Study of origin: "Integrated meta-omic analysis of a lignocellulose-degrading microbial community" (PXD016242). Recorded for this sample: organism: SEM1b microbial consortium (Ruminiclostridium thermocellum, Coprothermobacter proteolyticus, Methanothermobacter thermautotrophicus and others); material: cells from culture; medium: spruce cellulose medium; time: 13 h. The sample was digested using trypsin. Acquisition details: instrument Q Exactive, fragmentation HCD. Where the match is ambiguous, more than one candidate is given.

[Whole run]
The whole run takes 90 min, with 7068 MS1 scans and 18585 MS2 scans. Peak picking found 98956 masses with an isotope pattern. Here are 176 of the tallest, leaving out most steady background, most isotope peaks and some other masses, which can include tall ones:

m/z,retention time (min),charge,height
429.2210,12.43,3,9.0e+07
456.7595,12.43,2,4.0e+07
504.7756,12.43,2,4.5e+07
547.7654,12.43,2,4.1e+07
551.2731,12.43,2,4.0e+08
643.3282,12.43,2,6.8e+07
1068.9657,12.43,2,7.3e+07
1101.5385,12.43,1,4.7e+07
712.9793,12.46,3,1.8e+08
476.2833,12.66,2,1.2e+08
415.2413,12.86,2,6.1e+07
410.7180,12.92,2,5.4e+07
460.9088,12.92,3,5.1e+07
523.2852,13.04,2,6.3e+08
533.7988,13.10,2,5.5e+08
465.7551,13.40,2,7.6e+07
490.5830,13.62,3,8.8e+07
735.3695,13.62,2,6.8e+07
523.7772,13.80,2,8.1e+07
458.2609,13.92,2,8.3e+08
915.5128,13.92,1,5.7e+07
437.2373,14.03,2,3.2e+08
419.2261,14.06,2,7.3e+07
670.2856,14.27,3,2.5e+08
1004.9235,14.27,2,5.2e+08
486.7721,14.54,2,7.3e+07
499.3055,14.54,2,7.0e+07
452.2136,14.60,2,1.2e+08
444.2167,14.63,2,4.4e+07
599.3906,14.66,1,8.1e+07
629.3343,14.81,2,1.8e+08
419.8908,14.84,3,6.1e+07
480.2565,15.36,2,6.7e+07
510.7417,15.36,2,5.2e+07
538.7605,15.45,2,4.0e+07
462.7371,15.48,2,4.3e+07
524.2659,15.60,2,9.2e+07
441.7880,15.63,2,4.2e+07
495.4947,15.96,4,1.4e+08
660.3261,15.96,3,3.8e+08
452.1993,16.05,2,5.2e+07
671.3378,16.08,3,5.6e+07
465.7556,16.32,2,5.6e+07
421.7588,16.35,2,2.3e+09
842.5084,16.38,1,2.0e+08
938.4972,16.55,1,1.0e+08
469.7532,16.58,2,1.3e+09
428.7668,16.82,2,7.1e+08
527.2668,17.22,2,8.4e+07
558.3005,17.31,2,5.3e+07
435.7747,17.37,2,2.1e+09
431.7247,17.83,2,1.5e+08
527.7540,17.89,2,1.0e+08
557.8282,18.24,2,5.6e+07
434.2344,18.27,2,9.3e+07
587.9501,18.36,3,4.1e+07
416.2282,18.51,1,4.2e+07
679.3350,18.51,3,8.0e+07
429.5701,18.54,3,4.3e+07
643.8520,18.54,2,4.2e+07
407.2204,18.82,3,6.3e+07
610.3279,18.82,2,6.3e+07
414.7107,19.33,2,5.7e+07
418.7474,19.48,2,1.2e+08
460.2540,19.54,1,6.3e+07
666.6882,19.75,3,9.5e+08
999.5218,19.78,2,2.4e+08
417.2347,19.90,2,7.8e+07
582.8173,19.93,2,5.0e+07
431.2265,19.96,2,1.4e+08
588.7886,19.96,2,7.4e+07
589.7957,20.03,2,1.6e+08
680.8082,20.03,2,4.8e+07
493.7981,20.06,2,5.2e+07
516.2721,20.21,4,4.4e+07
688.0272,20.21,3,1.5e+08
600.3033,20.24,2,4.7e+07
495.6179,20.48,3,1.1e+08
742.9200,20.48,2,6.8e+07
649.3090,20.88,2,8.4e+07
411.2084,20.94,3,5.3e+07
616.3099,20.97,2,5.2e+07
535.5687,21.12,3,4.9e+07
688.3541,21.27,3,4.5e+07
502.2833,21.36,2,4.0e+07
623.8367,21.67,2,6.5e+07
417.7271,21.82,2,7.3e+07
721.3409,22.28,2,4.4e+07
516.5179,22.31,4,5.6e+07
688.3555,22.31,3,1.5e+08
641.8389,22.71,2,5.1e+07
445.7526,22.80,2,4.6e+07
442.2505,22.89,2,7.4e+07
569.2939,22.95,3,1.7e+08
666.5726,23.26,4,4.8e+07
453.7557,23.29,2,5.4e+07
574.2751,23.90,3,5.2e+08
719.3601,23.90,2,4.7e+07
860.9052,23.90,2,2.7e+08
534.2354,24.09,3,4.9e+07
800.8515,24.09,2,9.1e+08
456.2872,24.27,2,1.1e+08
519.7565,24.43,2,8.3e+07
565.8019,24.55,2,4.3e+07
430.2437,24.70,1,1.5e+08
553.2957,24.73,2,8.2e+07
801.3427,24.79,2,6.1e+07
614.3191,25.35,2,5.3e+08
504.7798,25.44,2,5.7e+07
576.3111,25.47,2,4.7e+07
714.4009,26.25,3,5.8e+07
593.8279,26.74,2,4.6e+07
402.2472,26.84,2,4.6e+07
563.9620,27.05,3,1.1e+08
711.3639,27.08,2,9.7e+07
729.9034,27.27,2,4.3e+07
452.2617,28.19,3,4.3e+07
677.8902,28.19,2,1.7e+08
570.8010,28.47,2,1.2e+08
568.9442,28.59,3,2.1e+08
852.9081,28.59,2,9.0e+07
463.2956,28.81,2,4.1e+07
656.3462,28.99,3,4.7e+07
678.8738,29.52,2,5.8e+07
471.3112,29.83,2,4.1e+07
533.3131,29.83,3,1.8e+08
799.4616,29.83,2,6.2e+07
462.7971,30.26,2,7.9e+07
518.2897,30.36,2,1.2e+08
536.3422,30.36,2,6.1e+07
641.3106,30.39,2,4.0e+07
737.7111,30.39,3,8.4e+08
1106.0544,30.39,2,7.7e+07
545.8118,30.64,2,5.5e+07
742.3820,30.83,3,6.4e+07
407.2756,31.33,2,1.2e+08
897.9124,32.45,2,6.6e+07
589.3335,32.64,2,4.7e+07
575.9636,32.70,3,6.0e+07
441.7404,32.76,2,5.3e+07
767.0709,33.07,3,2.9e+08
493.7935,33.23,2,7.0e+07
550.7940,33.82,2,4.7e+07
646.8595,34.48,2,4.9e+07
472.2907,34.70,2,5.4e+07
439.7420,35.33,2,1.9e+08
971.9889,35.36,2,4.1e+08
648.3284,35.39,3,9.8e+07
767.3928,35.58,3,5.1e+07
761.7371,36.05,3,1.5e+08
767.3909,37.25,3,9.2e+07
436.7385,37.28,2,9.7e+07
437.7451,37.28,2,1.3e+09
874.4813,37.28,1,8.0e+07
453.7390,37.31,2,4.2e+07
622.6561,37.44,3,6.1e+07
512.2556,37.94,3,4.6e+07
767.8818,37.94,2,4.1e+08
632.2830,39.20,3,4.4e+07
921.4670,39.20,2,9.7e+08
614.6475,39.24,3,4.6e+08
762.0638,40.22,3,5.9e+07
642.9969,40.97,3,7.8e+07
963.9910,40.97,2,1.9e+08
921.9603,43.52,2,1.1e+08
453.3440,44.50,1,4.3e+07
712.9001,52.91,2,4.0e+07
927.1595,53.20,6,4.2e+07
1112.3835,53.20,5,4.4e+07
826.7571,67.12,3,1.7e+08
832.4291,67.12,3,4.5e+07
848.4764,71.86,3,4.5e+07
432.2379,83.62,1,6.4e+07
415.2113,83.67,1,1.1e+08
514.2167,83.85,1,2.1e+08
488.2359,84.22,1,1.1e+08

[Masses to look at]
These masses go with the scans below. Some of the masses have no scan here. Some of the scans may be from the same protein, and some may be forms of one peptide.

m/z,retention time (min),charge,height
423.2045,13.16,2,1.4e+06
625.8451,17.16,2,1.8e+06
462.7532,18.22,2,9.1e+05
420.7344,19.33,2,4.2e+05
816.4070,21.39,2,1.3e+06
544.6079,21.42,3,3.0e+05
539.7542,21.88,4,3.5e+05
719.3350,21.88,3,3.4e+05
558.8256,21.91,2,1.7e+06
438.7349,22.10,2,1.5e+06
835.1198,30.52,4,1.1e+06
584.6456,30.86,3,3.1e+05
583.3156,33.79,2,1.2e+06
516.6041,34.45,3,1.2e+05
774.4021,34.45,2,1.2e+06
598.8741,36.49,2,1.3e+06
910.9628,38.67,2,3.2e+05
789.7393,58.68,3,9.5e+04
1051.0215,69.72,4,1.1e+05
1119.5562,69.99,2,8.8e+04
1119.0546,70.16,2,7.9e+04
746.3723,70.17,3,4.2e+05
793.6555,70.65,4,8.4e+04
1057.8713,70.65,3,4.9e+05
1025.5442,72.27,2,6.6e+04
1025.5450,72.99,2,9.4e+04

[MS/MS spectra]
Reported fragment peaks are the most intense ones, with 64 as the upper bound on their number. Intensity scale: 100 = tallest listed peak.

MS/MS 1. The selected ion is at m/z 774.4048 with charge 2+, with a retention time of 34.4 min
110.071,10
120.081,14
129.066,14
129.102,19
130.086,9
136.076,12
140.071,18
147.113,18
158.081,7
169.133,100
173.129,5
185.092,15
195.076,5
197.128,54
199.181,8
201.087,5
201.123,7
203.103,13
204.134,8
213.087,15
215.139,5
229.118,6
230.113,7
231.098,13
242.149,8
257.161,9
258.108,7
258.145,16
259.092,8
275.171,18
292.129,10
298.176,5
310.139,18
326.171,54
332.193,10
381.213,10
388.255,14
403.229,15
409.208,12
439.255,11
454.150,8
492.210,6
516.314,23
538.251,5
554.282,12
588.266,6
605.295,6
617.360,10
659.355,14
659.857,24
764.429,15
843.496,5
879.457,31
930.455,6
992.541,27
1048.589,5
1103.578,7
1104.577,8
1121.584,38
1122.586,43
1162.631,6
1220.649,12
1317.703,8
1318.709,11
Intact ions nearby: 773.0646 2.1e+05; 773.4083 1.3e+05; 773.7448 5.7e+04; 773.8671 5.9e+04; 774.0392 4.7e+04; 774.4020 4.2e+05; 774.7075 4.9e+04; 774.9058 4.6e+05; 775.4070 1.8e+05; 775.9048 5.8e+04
Peak identities: 120.08 imm. F | 129.10 y1-18 | 130.09 y1-17 | 147.11 y1 | 203.10 a2 | 213.09 b2-18 | 231.10 b2 | 257.16 y2-18 | 258.15 y2-17 | 275.17 y2 | 298.18 int. TPV | 310.14 b3-18 | 326.17 int. PVE | 388.26 y3 | 409.21 b4-18 | 439.26 int. PVEL | 492.21 int. DFTQ | 516.31 y4 | 538.25 b5-18 | 554.28 int. PVELD | 617.36 y5 | 659.36 y11^2+ | 764.43 y6 | 879.46 y7 | 992.54 y8 | 1103.58 y9-18 | 1104.58 y9-18 M+1 | 1121.58 y9 | 1122.59 y9 M+1 | 1220.65 y10 | 1317.70 y11 | 1318.71 y11 M+1
Sequences that fit: {"ETPVELDFTQIQK": "99%"}
Protein: Transcription termination/antitermination protein NusG (nusG2, L7VTS8, Thermoclostridium stercorarium)
Probably co-isolated: GAEENGFDVIIAGAGK [z=2] - 129.07 b2 | 204.13 y2 | 258.11 b3 | 332.19 y4 | 403.23 y5 | 843.50 y9

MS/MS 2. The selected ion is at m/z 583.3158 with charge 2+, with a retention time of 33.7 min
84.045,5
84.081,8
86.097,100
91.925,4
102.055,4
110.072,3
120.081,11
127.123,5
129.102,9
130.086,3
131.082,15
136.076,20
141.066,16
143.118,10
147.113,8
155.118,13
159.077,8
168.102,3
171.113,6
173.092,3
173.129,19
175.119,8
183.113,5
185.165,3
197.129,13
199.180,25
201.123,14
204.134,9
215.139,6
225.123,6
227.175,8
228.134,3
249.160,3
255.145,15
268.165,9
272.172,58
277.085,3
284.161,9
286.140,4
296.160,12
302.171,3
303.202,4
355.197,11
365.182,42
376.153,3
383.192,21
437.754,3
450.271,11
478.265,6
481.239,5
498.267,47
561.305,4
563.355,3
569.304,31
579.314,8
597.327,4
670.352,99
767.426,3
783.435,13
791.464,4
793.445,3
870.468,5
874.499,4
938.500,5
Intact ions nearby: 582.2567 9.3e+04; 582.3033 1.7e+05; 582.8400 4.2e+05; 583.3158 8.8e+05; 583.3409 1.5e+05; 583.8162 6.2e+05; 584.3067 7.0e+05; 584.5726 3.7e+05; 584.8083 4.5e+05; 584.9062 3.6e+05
Peak identities: none made
Sequences that fit: no reliable match

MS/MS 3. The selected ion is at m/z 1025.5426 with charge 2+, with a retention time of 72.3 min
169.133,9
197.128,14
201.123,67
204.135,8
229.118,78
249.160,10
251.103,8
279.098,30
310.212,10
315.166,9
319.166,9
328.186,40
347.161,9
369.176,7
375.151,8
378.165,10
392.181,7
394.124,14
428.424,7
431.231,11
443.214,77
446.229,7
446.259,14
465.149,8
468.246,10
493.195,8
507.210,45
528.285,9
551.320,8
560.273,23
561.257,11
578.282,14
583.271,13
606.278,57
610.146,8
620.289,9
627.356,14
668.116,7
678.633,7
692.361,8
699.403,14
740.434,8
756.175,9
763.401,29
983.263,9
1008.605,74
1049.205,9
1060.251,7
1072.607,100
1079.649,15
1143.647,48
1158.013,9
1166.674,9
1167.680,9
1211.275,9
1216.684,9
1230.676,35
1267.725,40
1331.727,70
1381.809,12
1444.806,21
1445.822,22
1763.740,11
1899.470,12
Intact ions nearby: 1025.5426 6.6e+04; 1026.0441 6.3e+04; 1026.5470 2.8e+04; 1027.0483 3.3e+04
Peak identities: 169.13 int. PV-28 | 197.13 int. PV | 201.12 a2 | 204.14 y2 | 229.12 b2 | 251.10 int. DY-28 | 279.10 int. DY | 310.21 int. PVI | 315.17 y3-18 | 328.19 b3 | 378.17 int. VDY | 392.18 int. DYI | 431.23 int. VIAM(ox) | 443.21 b4 | 446.26 y4 | 528.29 int. PVIAM(ox) | 578.28 a5 | 606.28 b5 | 627.36 int. PVIAM(ox)V | 692.36 y6 | 699.40 y7-64 | 763.40 y7 | 1008.61 y10-64 | 1072.61 y10 | 1079.65 y11-64 | 1143.65 y11 | 1166.67 y12-64 | 1167.68 y12-64 M+1 | 1230.68 y12 | 1267.73 y13-64 | 1331.73 y13 | 1444.81 y14 | 1445.82 y14 M+1
Sequences that fit: {"DLVDYITSAPVIAM(ox)VIEGK": "99%"}
Protein: Nucleoside diphosphate kinase (ndk, O26358, Methanothermobacter thermautotrophicus)

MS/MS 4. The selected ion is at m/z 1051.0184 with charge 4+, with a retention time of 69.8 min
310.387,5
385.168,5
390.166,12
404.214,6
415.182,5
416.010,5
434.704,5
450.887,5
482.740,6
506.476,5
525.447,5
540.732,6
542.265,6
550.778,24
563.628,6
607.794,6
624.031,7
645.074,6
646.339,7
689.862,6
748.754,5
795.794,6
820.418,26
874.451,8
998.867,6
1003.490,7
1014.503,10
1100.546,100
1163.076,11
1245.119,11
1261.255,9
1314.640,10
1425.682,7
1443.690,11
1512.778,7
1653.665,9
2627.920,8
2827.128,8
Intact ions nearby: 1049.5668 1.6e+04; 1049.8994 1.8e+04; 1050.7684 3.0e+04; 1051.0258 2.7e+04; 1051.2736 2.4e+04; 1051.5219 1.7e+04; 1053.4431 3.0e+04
Peak identities: 390.17 int. PEY | 404.21 y3 | 415.18 int. AVED | 542.27 y9-17^2+ | 550.78 y9^2+ | 607.79 b10^2+ | 646.34 y5 | 820.42 b14^2+ | 874.45 y7 | 1003.49 y8 | 1014.50 b18^2+ | 1100.55 y9 | 1163.08 b21^2+ | 1314.64 y11 | 1425.68 y12-18 | 1443.69 y12
Sequences that fit: {"TDDFKELVHEIALQIAGM(ox)APEYVAVEDVPEEVIEQEK via the M+1 peak": "90%"}
Protein: Elongation factor Ts (tsf, B5Y8J0, Coprothermobacter proteolyticus)

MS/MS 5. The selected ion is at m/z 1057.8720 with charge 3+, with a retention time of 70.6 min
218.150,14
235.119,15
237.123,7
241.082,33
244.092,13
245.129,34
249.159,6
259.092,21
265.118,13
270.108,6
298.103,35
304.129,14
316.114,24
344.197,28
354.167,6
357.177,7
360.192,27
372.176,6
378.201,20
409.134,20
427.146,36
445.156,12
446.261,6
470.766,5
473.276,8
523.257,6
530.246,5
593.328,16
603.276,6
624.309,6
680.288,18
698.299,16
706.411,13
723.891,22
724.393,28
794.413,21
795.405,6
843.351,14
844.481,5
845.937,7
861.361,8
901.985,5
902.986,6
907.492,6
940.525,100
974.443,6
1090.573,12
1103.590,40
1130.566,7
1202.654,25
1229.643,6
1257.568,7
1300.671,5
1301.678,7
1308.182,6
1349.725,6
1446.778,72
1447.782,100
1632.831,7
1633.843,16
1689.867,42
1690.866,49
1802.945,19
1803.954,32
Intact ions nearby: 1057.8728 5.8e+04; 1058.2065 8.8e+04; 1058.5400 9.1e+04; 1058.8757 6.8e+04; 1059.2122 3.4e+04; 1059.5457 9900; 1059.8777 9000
Peak identities: 218.15 y2 | 235.12 int. PH | 237.12 int. TY-28 | 241.08 int. EE-18 | 244.09 int. GGE | 245.13 int. PF | 259.09 int. EE | 265.12 int. TY | 298.10 b3-18 | 316.11 b3 | 344.20 int. PFV | 354.17 int. EEL-18 | 357.18 int. LGGE | 360.19 int. VYP | 372.18 int. EEL | 378.20 int. TYL | 427.15 b4-18 | 445.16 b4 | 446.26 y4 | 470.77 y8^2+ | 593.33 y5 | 698.30 b7-18 | 706.41 y6 | 723.89 y12^2+ | 724.39 y12^2+ M+1 | 861.36 b8-18 | 901.99 y16^2+ | 940.53 y8 | 974.44 b9-18 | 1090.57 y19^2+ | 1103.59 y9 | 1202.65 y10 | 1349.73 y11 | 1446.78 y12 | 1447.78 y12 M+1 | 1632.83 y14 | 1689.87 y15 | 1690.87 y15 M+1 | 1802.95 y16 | 1803.95 y16 M+1
Sequences that fit: {"EGEELGTYLYTILGGEPFVYPHLFEVAK": "98%"}
Protein: Fe-S oxidoreductase (COPRO5265_1239, B5Y9U8, Coprothermobacter proteolyticus)

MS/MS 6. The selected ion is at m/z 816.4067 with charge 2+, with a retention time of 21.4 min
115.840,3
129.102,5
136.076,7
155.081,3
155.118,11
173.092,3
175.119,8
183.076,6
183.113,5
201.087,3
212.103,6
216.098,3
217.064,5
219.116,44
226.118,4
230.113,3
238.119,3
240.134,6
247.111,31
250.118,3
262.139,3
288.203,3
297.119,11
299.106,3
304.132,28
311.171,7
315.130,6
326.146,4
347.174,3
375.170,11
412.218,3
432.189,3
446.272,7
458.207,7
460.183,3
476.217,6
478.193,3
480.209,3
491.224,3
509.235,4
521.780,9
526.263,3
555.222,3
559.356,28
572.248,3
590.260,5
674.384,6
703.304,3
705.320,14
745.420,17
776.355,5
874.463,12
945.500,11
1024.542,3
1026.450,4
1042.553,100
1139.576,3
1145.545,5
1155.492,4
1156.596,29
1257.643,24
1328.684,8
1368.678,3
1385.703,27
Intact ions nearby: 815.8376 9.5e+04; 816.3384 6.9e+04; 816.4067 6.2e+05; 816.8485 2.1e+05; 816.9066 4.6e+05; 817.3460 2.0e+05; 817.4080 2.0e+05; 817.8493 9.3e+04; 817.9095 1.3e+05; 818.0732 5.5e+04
Peak identities: 155.08 int. AT-18 | 173.09 int. AT | 175.12 y1 | 183.08 int. AE-18 | 183.11 b2-64 | 201.09 int. AE | 212.10 int. NP | 216.10 int. TN | 219.12 a2 | 230.11 int. GAT | 240.13 b3-64 | 247.11 b2 | 288.20 y2 | 304.13 b3 | 311.17 b4-64 | 347.17 a4 | 375.17 b4 | 412.22 b5-64 | 446.27 y4 | 458.21 b5-18 | 476.22 b5 | 521.78 y10^2+ | 526.26 b6-64 | 559.36 y5 | 572.25 b6-18 | 590.26 b6 | 674.38 y6 | 745.42 y7 | 874.46 y8 | 945.50 y9 | 1024.54 y10-18 | 1042.55 y10 | 1139.58 y11-17 | 1156.60 y11 | 1257.64 y12 | 1328.68 y13 | 1368.68 y14-17 | 1385.70 y14
Sequences that fit: {"M(ox)VGATNPAEADLGTIR": "99%"}
Protein: Nucleoside diphosphate kinase (ndk, O26358, Methanothermobacter thermautotrophicus)

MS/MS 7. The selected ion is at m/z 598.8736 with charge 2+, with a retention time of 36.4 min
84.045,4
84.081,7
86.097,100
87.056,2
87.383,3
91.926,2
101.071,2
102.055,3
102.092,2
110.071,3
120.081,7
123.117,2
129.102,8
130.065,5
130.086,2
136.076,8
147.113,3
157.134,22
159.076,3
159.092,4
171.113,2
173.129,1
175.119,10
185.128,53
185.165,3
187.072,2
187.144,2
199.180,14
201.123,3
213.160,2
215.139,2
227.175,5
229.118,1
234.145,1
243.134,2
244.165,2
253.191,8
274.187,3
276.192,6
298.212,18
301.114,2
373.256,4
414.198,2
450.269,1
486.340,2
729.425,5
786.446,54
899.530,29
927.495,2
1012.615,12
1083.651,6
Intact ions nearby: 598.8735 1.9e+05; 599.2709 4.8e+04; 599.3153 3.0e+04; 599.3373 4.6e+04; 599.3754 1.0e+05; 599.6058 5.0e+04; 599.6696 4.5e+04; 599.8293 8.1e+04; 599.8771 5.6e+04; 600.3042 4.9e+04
Peak identities: 84.05 imm. E-18 | 86.10 imm. L/I | 87.06 imm. N | 102.06 imm. E | 157.13 a2 | 159.08 int. GE-28 | 171.11 int. LG | 175.12 y1 | 185.13 b2 | 185.17 int. IV-28 | 187.07 int. GE | 199.18 int. LL-28 | 213.16 int. IV | 227.18 int. LL | 274.19 y2 | 298.21 b3 | 301.11 int. GEN | 373.26 y3 | 414.20 int. LGEN | 450.27 y8^2+ | 486.34 y4 | 729.43 y6 | 786.45 y7 | 899.53 y8 | 1012.62 y9 | 1083.65 y10
Sequences that fit: {"IALLGENIVVR": "99%"}
Protein: Elongation factor Ts (tsf, B5Y8J0, Coprothermobacter proteolyticus)

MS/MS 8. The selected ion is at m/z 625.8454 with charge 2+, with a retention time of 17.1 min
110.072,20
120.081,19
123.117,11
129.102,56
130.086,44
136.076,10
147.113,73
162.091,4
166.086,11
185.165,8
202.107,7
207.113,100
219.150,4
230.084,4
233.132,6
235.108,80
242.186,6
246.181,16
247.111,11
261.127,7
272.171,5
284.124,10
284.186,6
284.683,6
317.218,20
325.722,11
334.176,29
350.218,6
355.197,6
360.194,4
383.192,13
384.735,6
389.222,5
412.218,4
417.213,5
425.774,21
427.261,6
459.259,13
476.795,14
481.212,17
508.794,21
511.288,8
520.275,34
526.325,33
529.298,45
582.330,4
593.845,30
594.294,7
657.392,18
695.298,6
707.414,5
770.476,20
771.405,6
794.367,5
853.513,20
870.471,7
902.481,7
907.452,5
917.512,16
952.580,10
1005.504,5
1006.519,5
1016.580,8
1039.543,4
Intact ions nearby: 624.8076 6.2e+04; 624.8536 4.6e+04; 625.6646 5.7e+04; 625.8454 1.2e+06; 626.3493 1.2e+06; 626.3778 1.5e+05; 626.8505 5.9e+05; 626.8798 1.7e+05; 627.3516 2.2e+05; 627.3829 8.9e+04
Peak identities: 120.08 imm. F | 129.10 y1-18 | 130.09 y1-17 | 147.11 y1 | 207.11 a2 | 233.13 int. M(ox)L-28 | 235.11 b2 | 242.19 int. LK | 246.18 y2 | 247.11 int. VM(ox) | 261.13 int. M(ox)L | 284.12 int. PDA | 317.22 y3 | 334.18 b3 | 360.19 int. VM(ox)L | 383.19 int. PDAV | 389.22 int. M(ox)LK | 412.22 int. KPDA | 417.21 b4-64 | 427.26 y8-64^2+ | 459.26 y8^2+ | 476.80 y9-64^2+ | 481.21 b4 | 508.79 y9^2+ | 511.29 y5-18 | 529.30 y5 | 582.33 y10^2+ | 593.85 precursor-64^2+ | 594.29 b5 | 657.39 y6 | 770.48 y7 | 853.51 y8-64 | 870.47 b8-64 | 917.51 y8 | 952.58 y9-64 | 1005.50 b9 | 1016.58 y9
Sequences that fit: {"SFVM(ox)LKPDAVK": "99%"}
Protein: Nucleoside diphosphate kinase (ndk, O26358, Methanothermobacter thermautotrophicus)
Probably co-isolated: LVHEDIAEVVK [z=2] - 350.22 b3 | 902.48 y8 | 907.45 b8 | 1006.52 b9 | 1039.54 y9

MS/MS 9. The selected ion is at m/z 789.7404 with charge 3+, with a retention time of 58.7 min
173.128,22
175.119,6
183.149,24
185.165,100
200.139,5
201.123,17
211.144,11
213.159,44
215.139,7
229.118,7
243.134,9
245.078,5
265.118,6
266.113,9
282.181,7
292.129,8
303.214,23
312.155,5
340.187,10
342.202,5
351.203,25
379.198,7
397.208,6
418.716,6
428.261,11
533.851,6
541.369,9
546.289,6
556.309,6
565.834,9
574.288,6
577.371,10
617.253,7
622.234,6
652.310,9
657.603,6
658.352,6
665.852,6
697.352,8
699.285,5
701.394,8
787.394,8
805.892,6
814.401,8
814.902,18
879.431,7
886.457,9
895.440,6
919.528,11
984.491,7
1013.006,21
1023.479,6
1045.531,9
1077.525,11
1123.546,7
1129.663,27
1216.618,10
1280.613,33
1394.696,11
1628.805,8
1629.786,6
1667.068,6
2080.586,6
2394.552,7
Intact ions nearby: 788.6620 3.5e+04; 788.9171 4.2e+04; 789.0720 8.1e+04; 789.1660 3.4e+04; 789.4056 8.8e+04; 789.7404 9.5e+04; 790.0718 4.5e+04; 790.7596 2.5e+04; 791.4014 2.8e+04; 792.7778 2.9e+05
Peak identities: 185.17 a2 | 213.16 b2 | 303.21 y2 | 340.19 int. PLE | 342.20 b3 | 397.21 int. IEGP | 574.29 int. PLESF | 652.31 y5 | 697.35 y12^2+ | 701.39 y6-64 | 805.89 y14-17^2+ | 814.40 y14^2+ | 814.90 y14^2+ M+1 | 1023.48 y8 | 1216.62 y11-64 | 1280.61 y11
Sequences that fit: {"VIEGPLESFIGTVEEISM(ox)DRK via the M+2 peak": "90%"}
Protein: Transcription termination/antitermination protein NusG (nusG2, L7VTS8, Thermoclostridium stercorarium)

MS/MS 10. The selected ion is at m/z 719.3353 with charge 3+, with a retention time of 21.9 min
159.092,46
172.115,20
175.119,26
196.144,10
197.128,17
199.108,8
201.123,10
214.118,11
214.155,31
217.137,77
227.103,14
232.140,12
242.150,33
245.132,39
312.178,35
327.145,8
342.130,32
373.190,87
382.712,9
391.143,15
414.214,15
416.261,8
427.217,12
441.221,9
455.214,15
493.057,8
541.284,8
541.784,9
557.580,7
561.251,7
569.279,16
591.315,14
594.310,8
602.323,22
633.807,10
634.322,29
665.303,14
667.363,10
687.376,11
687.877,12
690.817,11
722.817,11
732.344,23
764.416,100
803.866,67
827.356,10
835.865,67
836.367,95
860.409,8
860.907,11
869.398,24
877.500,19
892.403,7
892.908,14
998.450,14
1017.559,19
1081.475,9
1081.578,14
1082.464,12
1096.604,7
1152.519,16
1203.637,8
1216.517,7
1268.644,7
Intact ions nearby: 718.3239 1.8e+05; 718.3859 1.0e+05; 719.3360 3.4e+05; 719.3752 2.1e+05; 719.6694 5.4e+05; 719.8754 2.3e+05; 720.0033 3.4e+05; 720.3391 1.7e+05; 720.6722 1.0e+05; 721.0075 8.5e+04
Peak identities: 175.12 y1 | 217.14 a2 | 245.13 b2 | 312.18 y2 | 342.13 int. PED | 373.19 b3 | 441.22 y3 | 455.21 int. IPED | 569.28 y4 | 665.30 y10^2+ | 690.82 y11-64^2+ | 722.82 y11^2+ | 732.34 y5 | 803.87 y13-64^2+ | 827.36 y13-17^2+ | 835.87 y13^2+ | 836.37 y13^2+ M+1 | 860.41 y14-64^2+ | 860.91 y14-64^2+ M+1 | 869.40 y6 | 892.40 y14^2+ | 892.91 y14^2+ M+1 | 998.45 y7 | 1081.48 y8-64 | 1152.52 y9-64 | 1216.52 y9
Sequences that fit: {"MLQIPEDLAM(ox)EHYQEHR": "99%"}
Protein: Nucleoside diphosphate kinase (ndk, O26358, Methanothermobacter thermautotrophicus)

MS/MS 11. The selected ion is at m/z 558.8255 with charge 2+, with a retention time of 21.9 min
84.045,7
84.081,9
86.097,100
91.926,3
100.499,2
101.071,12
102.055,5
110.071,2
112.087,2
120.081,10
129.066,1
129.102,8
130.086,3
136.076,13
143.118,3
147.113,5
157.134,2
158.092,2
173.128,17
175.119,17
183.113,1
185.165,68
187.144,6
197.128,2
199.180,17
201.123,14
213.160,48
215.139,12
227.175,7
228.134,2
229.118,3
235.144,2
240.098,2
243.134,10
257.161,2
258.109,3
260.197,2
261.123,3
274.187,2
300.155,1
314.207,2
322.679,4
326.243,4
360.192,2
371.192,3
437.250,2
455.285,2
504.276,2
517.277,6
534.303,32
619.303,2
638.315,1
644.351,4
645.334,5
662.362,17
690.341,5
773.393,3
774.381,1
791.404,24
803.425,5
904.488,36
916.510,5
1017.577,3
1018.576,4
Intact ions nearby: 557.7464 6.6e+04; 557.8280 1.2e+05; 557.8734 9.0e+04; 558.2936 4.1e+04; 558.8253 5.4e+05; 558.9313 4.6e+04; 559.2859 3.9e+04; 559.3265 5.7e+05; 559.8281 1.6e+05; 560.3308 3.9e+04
Peak identities: 84.05 imm. E-18 | 86.10 imm. L/I | 101.07 imm. Q | 102.06 imm. E | 112.09 imm. R-17 | 136.08 imm. Y | 158.09 y1-17 | 175.12 y1 | 185.17 a2 | 199.18 int. LL-28 | 213.16 b2 | 215.14 int. LE-28 | 227.18 int. LL | 240.10 int. EQ-18 | 243.13 int. LE | 257.16 y2-17 | 258.11 int. EQ | 261.12 int. PY | 274.19 y2 | 326.24 b3 | 360.19 int. PYV | 371.19 int. LEQ | 437.25 y3 | 455.29 b4 | 517.28 y4-17 | 534.30 y4 | 645.33 y5-17 | 662.36 y5 | 773.39 y6-18 | 774.38 y6-17 | 791.40 y6 | 904.49 y7 | 1017.58 y8 | 1018.58 y8 M+1
Sequences that fit: {"VLLEQPYVR": "99%"}
Protein: Elongation factor Ts (tsf, B5Y8J0, Coprothermobacter proteolyticus)

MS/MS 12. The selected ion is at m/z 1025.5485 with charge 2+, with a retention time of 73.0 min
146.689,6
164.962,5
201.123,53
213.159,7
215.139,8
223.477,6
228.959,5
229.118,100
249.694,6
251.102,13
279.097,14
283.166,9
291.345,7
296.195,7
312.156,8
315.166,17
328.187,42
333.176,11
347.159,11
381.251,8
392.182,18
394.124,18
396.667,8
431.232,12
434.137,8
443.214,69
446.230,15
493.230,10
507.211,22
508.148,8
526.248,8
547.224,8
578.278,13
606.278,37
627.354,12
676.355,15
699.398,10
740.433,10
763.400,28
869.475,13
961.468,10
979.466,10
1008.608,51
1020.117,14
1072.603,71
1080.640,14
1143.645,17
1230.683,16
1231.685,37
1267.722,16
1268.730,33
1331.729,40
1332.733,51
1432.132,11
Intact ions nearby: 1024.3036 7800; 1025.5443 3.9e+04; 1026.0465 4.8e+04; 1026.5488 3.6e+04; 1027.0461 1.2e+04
The same precursor as scan 3. The peaks in common include that scan's b3, b4, b5, y7, y10, y11, y12 and y13.
Peak identities: 201.12 a2 | 213.16 int. LV | 215.14 int. IT | 229.12 b2 | 251.10 int. DY-28 | 279.10 int. DY | 315.17 y3-18 | 328.19 b3 | 333.18 y3 | 381.25 int. APVI | 392.18 int. DYI | 431.23 int. VIAM(ox) | 443.21 b4 | 493.23 int. DYIT | 578.28 a5 | 606.28 b5 | 627.35 int. PVIAM(ox)V | 763.40 y7 | 1008.61 y10-64 | 1072.60 y10 | 1143.65 y11 | 1230.68 y12 | 1267.72 y13-64 | 1331.73 y13 | 1332.73 y13 M+1
Sequences that fit: {"DLVDYITSAPVIAM(ox)VIEGK": "99%"}
Protein: Nucleoside diphosphate kinase (ndk, O26358, Methanothermobacter thermautotrophicus)

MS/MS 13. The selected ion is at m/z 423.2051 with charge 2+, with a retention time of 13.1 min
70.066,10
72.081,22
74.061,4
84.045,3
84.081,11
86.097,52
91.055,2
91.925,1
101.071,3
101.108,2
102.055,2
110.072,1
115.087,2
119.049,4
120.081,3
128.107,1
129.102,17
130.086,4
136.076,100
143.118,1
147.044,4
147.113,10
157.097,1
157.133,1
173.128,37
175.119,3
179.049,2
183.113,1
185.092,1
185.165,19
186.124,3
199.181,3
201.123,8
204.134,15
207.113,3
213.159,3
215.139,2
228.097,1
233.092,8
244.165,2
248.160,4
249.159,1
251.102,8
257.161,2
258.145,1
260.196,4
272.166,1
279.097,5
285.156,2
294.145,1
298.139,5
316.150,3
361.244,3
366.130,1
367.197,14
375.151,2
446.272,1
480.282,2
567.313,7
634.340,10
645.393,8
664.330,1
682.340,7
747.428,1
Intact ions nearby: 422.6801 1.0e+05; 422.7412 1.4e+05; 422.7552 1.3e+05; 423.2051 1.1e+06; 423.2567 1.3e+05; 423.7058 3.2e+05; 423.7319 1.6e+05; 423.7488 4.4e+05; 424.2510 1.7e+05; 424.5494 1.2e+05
Peak identities: 84.08 imm. K-17 | 86.10 imm. L/I | 101.11 imm. K | 129.10 y1-18 | 130.09 y1-17 | 136.08 imm. Y | 147.11 y1 | 173.13 int. SL-28 | 183.11 int. SL-18 | 186.12 y2-18 | 201.12 int. SL | 204.13 y2 | 251.10 a2 | 279.10 b2 | 298.14 int. DSL-18 | 316.15 int. DSL | 366.13 b3 | 367.20 y3 | 480.28 y4 | 567.31 y5 | 664.33 y6-18 | 682.34 y6
Sequences that fit: {"YDSLYGK": "99%"}
Protein: Glyceraldehyde-3-phosphate dehydrogenase (SAMN05660923_01947, A0A1H3A0L1, Tepidimicrobium xylanilyticum)

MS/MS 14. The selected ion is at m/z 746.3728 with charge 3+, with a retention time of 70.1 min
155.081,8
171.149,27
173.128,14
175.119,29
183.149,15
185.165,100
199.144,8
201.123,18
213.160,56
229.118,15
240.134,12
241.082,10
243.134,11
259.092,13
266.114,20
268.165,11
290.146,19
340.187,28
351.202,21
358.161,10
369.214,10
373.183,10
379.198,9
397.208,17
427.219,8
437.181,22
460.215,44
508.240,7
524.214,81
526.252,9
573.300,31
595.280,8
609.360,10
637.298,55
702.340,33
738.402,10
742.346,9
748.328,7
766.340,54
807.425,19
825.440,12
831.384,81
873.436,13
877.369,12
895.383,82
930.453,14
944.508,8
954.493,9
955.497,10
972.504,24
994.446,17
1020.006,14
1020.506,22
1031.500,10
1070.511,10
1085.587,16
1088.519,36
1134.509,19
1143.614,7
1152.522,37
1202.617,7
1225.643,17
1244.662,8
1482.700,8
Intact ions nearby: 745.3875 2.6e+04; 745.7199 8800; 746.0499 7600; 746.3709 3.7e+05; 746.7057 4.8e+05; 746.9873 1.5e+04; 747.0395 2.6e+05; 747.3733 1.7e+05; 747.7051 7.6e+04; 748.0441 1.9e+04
Peak identities: 155.08 int. GP | 173.13 int. TV-28 | 175.12 y1 | 185.17 a2 | 201.12 int. TV | 213.16 b2 | 229.12 int. VE | 241.08 int. EE-18 | 243.13 int. IE | 259.09 int. EE | 268.17 int. GPL | 290.15 y2 | 340.19 int. PLE | 358.16 int. VEE | 373.18 y3-64 | 397.21 int. IEGP | 427.22 int. PLES | 437.18 y3 | 460.22 y4-64 | 524.21 y4 | 573.30 y5-64 | 609.36 b6 | 637.30 y5 | 702.34 y6-64 | 738.40 b7 | 748.33 y6-18 | 766.34 y6 | 807.43 b8-18 | 825.44 b8 | 831.38 y7-64 | 877.37 y7-18 | 895.38 y7 | 930.45 y8-64 | 944.51 a9 | 954.49 b9-18 | 955.50 b9-18 M+1 | 972.50 b9 | 994.45 y8 | 1031.50 y9-64 | 1085.59 b10 | 1088.52 y10-64 | 1134.51 y10-18 | 1152.52 y10 | 1225.64 b12-18
Sequences that fit: {"VIEGPLESFIGTVEEISM(ox)DR": "99%"}
Protein: Transcription termination/antitermination protein NusG (nusG2, L7VTS8, Thermoclostridium stercorarium)

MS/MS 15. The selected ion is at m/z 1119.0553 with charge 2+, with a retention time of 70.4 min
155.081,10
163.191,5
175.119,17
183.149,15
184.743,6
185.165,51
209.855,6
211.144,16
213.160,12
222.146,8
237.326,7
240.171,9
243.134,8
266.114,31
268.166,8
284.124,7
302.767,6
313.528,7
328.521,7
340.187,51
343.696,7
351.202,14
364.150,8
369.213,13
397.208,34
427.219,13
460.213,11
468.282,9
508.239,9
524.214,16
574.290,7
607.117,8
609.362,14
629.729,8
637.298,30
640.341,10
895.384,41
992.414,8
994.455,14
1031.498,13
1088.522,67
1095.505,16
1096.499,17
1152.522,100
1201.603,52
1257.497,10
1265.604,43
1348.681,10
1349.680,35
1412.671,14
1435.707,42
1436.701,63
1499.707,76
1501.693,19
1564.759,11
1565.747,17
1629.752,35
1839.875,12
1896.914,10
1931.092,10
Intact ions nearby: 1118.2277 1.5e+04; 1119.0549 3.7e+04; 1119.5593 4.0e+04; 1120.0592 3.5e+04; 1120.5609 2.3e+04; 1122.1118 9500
The same neutral mass as scan 14, in a different charge state and at about the same time. Recurring here: that scan's b2, b6, y1, y4, y5, y7, y8 and y10.
Peak identities: 175.12 y1 | 185.17 a2 | 213.16 b2 | 266.11 int. EGP-18 | 268.17 int. GPL | 284.12 int. EGP | 340.19 int. PLE | 364.15 int. ESF | 397.21 int. IEGP | 427.22 int. PLES | 460.21 y4-64 | 524.21 y4 | 574.29 int. PLESF | 609.36 b6 | 637.30 y5 | 895.38 y7 | 994.46 y8 | 1031.50 y9-64 | 1088.52 y10-64 | 1095.51 y9 | 1096.50 y9 M+1 | 1152.52 y10 | 1201.60 y11-64 | 1265.60 y11 | 1348.68 y12-64 | 1412.67 y12 | 1435.71 y13-64 | 1436.70 y13-64 M+1 | 1499.71 y13 | 1564.76 y14-64
Sequences that fit: {"VIEGPLESFIGTVEEISM(ox)DR": "99%"}
Protein: Transcription termination/antitermination protein NusG (nusG2, L7VTS8, Thermoclostridium stercorarium)

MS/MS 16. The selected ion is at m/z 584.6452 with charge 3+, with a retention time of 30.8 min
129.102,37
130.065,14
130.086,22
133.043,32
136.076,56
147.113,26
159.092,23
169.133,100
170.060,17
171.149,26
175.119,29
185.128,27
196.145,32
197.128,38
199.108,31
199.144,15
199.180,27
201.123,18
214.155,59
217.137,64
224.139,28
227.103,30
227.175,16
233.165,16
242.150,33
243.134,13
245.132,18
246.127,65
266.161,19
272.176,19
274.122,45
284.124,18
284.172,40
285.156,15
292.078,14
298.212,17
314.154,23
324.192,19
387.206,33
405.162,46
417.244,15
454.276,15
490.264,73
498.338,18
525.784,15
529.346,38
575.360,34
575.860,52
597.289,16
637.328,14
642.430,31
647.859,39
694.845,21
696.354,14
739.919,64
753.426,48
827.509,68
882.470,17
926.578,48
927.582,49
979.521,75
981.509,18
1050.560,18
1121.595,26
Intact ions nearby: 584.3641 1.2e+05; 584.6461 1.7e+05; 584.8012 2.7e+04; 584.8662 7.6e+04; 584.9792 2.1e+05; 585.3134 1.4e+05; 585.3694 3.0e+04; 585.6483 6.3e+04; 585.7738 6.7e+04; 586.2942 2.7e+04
Peak identities: none made
Sequences that fit: unidentified

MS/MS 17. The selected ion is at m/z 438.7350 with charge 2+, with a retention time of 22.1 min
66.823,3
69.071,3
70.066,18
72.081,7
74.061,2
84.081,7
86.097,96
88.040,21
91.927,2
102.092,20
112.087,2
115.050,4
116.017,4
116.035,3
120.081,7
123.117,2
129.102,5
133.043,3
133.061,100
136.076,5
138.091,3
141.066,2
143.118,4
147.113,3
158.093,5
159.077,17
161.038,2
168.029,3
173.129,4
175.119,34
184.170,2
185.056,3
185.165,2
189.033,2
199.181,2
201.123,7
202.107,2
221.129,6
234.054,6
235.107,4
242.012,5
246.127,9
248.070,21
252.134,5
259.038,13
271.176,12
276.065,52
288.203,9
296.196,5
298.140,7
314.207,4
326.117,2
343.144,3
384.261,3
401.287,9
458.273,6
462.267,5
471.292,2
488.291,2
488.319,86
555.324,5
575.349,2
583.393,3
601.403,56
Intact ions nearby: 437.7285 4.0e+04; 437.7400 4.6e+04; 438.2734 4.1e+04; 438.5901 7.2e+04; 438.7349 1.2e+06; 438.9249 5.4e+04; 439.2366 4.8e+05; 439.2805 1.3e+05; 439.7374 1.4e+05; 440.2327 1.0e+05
Peak identities: 86.10 imm. L/I | 88.04 a1 | 112.09 imm. R-17 | 133.04 imm. C(cam) | 158.09 y1-17 | 173.13 int. IS-28 | 175.12 y1 | 201.12 int. IS | 248.07 a2 | 271.18 y2-17 | 276.07 b2 | 288.20 y2 | 296.20 int. ISL-18 | 314.21 int. ISL | 384.26 y3-17 | 401.29 y3 | 471.29 y4-17 | 488.32 y4 | 583.39 y5-18 | 601.40 y5
Sequences that fit: {"DC(cam)ISLIR": "99%"}
Protein: Nucleoside diphosphate kinase (ndk, O26358, Methanothermobacter thermautotrophicus)

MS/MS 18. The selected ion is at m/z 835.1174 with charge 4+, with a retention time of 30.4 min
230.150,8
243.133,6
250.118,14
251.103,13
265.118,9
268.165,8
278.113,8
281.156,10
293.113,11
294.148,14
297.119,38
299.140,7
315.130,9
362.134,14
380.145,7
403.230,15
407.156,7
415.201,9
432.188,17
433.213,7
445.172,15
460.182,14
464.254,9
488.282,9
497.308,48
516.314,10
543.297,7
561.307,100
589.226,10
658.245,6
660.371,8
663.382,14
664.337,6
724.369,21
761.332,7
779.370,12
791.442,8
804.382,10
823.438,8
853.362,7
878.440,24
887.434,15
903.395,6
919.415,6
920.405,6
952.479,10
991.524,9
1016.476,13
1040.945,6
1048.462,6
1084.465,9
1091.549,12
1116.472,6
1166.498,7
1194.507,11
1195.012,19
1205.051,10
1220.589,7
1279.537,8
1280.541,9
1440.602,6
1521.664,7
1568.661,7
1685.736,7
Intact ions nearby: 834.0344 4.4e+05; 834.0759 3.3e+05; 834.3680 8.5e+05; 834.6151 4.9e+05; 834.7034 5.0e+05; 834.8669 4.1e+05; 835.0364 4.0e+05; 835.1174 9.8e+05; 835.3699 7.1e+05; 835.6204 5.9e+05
Peak identities: none made
Sequences that fit: no confident match

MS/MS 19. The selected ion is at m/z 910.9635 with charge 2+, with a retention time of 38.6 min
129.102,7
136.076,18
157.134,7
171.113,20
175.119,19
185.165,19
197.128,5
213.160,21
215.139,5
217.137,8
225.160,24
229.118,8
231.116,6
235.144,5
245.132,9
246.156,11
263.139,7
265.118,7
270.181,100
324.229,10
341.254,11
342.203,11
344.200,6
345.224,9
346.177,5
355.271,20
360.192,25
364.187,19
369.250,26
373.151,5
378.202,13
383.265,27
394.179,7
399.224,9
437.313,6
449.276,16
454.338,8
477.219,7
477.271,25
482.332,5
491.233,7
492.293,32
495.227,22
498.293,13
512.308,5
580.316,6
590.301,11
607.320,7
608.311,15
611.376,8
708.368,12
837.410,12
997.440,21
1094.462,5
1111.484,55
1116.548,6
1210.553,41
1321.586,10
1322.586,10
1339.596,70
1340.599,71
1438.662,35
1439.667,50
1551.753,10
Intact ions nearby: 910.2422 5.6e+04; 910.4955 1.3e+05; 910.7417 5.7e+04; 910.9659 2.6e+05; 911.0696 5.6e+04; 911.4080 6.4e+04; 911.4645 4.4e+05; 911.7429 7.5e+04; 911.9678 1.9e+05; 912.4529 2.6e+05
Peak identities: 171.11 b2 | 175.12 y1 | 185.17 int. VL-28 | 213.16 int. VL | 229.12 int. VE | 246.16 y2 | 270.18 b3 | 342.20 int. LVE | 345.22 y3 | 355.27 a4 | 369.25 int. GVLV | 383.27 b4 | 454.34 a5 | 482.33 b5 | 492.29 y4 | 607.32 y5 | 611.38 b6 | 708.37 y6 | 837.41 y7 | 997.44 y8 | 1094.46 y9-17 | 1111.48 y9 | 1210.55 y10 | 1321.59 y11-18 | 1322.59 y11-18 M+1 | 1339.60 y11 | 1340.60 y11 M+1 | 1438.66 y12 | 1439.67 y12 M+1 | 1551.75 y13
Sequences that fit: {"LGVLVEVNC(cam)ETDFVAR": "95%"}
Protein: Elongation factor Ts (tsf, B5Y8J0, Coprothermobacter proteolyticus)

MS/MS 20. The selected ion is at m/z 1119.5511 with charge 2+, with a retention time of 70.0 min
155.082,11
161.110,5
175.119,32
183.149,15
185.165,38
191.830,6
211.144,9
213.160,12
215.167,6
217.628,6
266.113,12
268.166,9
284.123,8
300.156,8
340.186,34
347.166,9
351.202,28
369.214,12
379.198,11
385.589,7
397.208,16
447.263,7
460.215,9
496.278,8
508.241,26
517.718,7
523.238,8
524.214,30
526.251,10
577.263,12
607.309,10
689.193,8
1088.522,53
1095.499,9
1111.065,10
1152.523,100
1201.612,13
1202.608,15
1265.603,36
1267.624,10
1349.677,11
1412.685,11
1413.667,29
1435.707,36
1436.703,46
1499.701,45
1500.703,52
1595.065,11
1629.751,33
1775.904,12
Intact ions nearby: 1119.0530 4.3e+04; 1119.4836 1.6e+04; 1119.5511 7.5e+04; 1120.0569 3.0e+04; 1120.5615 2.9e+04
Peak identities: 175.12 y1 | 185.17 a2 | 213.16 b2 | 266.11 int. EGP-18 | 268.17 int. GPL | 284.12 int. EGP | 300.16 int. IEG | 340.19 int. PLE | 397.21 int. IEGP | 460.22 y4-64 | 496.28 b5 | 524.21 y4 | 1088.52 y10-64 | 1095.50 y9 | 1152.52 y10 | 1201.61 y11-64 | 1202.61 y11-64 M+1 | 1265.60 y11 | 1412.69 y12 | 1435.71 y13-64 | 1436.70 y13-64 M+1 | 1499.70 y13 | 1500.70 y13 M+1
Sequences that fit: {"VIEGPLESFIGTVEEISM(ox)DR via the M+1 peak": "90%"}
Protein: Transcription termination/antitermination protein NusG (nusG2, L7VTS8, Thermoclostridium stercorarium)

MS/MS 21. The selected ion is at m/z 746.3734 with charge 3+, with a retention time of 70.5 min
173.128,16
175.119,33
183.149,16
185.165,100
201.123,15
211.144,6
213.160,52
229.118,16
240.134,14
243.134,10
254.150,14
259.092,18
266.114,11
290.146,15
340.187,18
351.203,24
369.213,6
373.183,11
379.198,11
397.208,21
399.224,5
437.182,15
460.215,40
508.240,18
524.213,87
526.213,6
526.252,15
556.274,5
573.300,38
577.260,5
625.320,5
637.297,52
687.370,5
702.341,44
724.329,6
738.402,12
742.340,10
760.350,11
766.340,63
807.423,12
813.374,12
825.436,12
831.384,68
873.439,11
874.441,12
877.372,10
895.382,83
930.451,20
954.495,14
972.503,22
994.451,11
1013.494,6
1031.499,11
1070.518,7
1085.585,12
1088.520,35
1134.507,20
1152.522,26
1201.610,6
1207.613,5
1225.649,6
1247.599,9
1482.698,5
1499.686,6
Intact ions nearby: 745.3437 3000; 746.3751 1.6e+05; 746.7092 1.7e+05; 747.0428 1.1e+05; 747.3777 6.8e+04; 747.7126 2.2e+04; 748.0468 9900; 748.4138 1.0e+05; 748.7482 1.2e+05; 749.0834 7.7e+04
Same precursor as scan 14 and at about the same time. Shared peaks include scan 14's y2, y3, y4, y5, y6, y7, y8 and y10.
Peak identities: 173.13 int. TV-28 | 175.12 y1 | 183.15 int. PL-28 | 185.17 a2 | 201.12 int. TV | 211.14 int. PL | 213.16 b2 | 229.12 int. VE | 243.13 int. IE | 259.09 int. EE | 290.15 y2 | 340.19 int. PLE | 373.18 y3-64 | 397.21 int. IEGP | 399.22 b4 | 437.18 y3 | 460.22 y4-64 | 524.21 y4 | 573.30 y5-64 | 637.30 y5 | 687.37 int. PLESFI | 702.34 y6-64 | 738.40 b7 | 766.34 y6 | 807.42 b8-18 | 825.44 b8 | 831.38 y7-64 | 877.37 y7-18 | 895.38 y7 | 930.45 y8-64 | 954.50 b9-18 | 972.50 b9 | 994.45 y8 | 1031.50 y9-64 | 1085.59 b10 | 1088.52 y10-64 | 1134.51 y10-18 | 1152.52 y10 | 1201.61 y11-64 | 1225.65 b12-18 | 1247.60 y11-18
Sequences that fit: {"VIEGPLESFIGTVEEISM(ox)DR": "99%"}
Protein: Transcription termination/antitermination protein NusG (nusG2, L7VTS8, Thermoclostridium stercorarium)

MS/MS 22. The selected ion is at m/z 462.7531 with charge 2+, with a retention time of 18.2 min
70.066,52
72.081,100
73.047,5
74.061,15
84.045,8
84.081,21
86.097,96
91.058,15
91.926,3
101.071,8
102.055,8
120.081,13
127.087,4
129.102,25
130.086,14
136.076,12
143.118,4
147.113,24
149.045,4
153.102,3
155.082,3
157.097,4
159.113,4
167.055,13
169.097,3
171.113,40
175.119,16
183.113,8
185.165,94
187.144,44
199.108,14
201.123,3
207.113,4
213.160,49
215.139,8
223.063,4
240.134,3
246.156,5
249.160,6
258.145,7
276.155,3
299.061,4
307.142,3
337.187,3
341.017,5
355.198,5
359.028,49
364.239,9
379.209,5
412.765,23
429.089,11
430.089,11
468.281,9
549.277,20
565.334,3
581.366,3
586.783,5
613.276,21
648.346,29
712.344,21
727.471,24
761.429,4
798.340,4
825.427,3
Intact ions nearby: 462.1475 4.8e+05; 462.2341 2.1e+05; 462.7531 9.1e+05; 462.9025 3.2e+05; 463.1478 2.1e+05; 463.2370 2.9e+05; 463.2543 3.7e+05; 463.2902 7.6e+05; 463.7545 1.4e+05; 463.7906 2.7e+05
Peak identities: 72.08 imm. V | 86.10 imm. L/I | 120.08 imm. F | 175.12 y1 | 185.17 a2 | 213.16 b2 | 307.14 y5^2+ | 379.21 y3 | 549.28 y5-64 | 613.28 y5 | 648.35 y6-64 | 712.34 y6 | 761.43 y7-64 | 825.43 y7
Sequences that fit: {"VLVSM(ox)FGR": "98%"}
Protein: Transcription termination/antitermination protein NusG (nusG2, L7VTS8, Thermoclostridium stercorarium)

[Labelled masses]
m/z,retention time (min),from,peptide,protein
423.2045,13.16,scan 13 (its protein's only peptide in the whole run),YDSLYGK,Glyceraldehyde-3-phosphate dehydrogenase (A0A1H3A0L1) (rests on one peptide)
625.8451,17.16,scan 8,SFVM(ox)LKPDAVK,ndk
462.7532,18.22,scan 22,VLVSM(ox)FGR,nusG2
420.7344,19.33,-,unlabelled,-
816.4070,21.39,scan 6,M(ox)VGATNPAEADLGTIR,ndk
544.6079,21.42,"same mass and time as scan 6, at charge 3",M(ox)VGATNPAEADLGTIR,ndk
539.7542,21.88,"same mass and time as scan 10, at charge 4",MLQIPEDLAM(ox)EHYQEHR,ndk
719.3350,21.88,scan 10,MLQIPEDLAM(ox)EHYQEHR,ndk
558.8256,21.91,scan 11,VLLEQPYVR,tsf
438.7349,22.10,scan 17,DC(cam)ISLIR,ndk
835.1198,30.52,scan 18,unlabelled,-
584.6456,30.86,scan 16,unlabelled,-
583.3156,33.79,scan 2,unlabelled,-
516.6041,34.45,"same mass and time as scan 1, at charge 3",ETPVELDFTQIQK,nusG2
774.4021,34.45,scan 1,ETPVELDFTQIQK,nusG2
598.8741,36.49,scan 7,IALLGENIVVR,tsf
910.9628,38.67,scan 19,LGVLVEVNC(cam)ETDFVAR,tsf
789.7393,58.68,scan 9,VIEGPLESFIGTVEEISM(ox)DRK via the M+2 peak,nusG2
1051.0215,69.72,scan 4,TDDFKELVHEIALQIAGM(ox)APEYVAVEDVPEEVIEQEK via the M+1 peak,tsf
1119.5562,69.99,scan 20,VIEGPLESFIGTVEEISM(ox)DR via the M+1 peak,nusG2
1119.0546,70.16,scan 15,VIEGPLESFIGTVEEISM(ox)DR,nusG2
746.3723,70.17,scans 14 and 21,VIEGPLESFIGTVEEISM(ox)DR,nusG2
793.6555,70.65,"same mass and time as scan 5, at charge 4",EGEELGTYLYTILGGEPFVYPHLFEVAK,Fe-S oxidoreductase (B5Y9U8)
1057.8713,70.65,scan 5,EGEELGTYLYTILGGEPFVYPHLFEVAK,Fe-S oxidoreductase (B5Y9U8)
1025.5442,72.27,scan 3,DLVDYITSAPVIAM(ox)VIEGK,ndk
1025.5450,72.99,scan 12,DLVDYITSAPVIAM(ox)VIEGK,ndk

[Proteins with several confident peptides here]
- Scans 1, 9, 14, 15, 20, 21 and 22: 4 peptides of Transcription termination/antitermination protein NusG (nusG2, L7VTS8, Thermoclostridium stercorarium). These scans cover residues 130-150 and 154-174 of its 175 residues.
- Scans 3, 6, 8, 10, 12 and 17: 5 peptides of Nucleoside diphosphate kinase (ndk, O26358, Methanothermobacter thermautotrophicus). These scans cover residues 4-14, 37-53, 60-85 and 87-102 of its 150 residues.
- Scans 4, 7, 11 and 19: 4 peptides of Elongation factor Ts (tsf, B5Y8J0, Coprothermobacter proteolyticus). These scans cover residues 71-123, 156-164 and 178-188 of its 197 residues.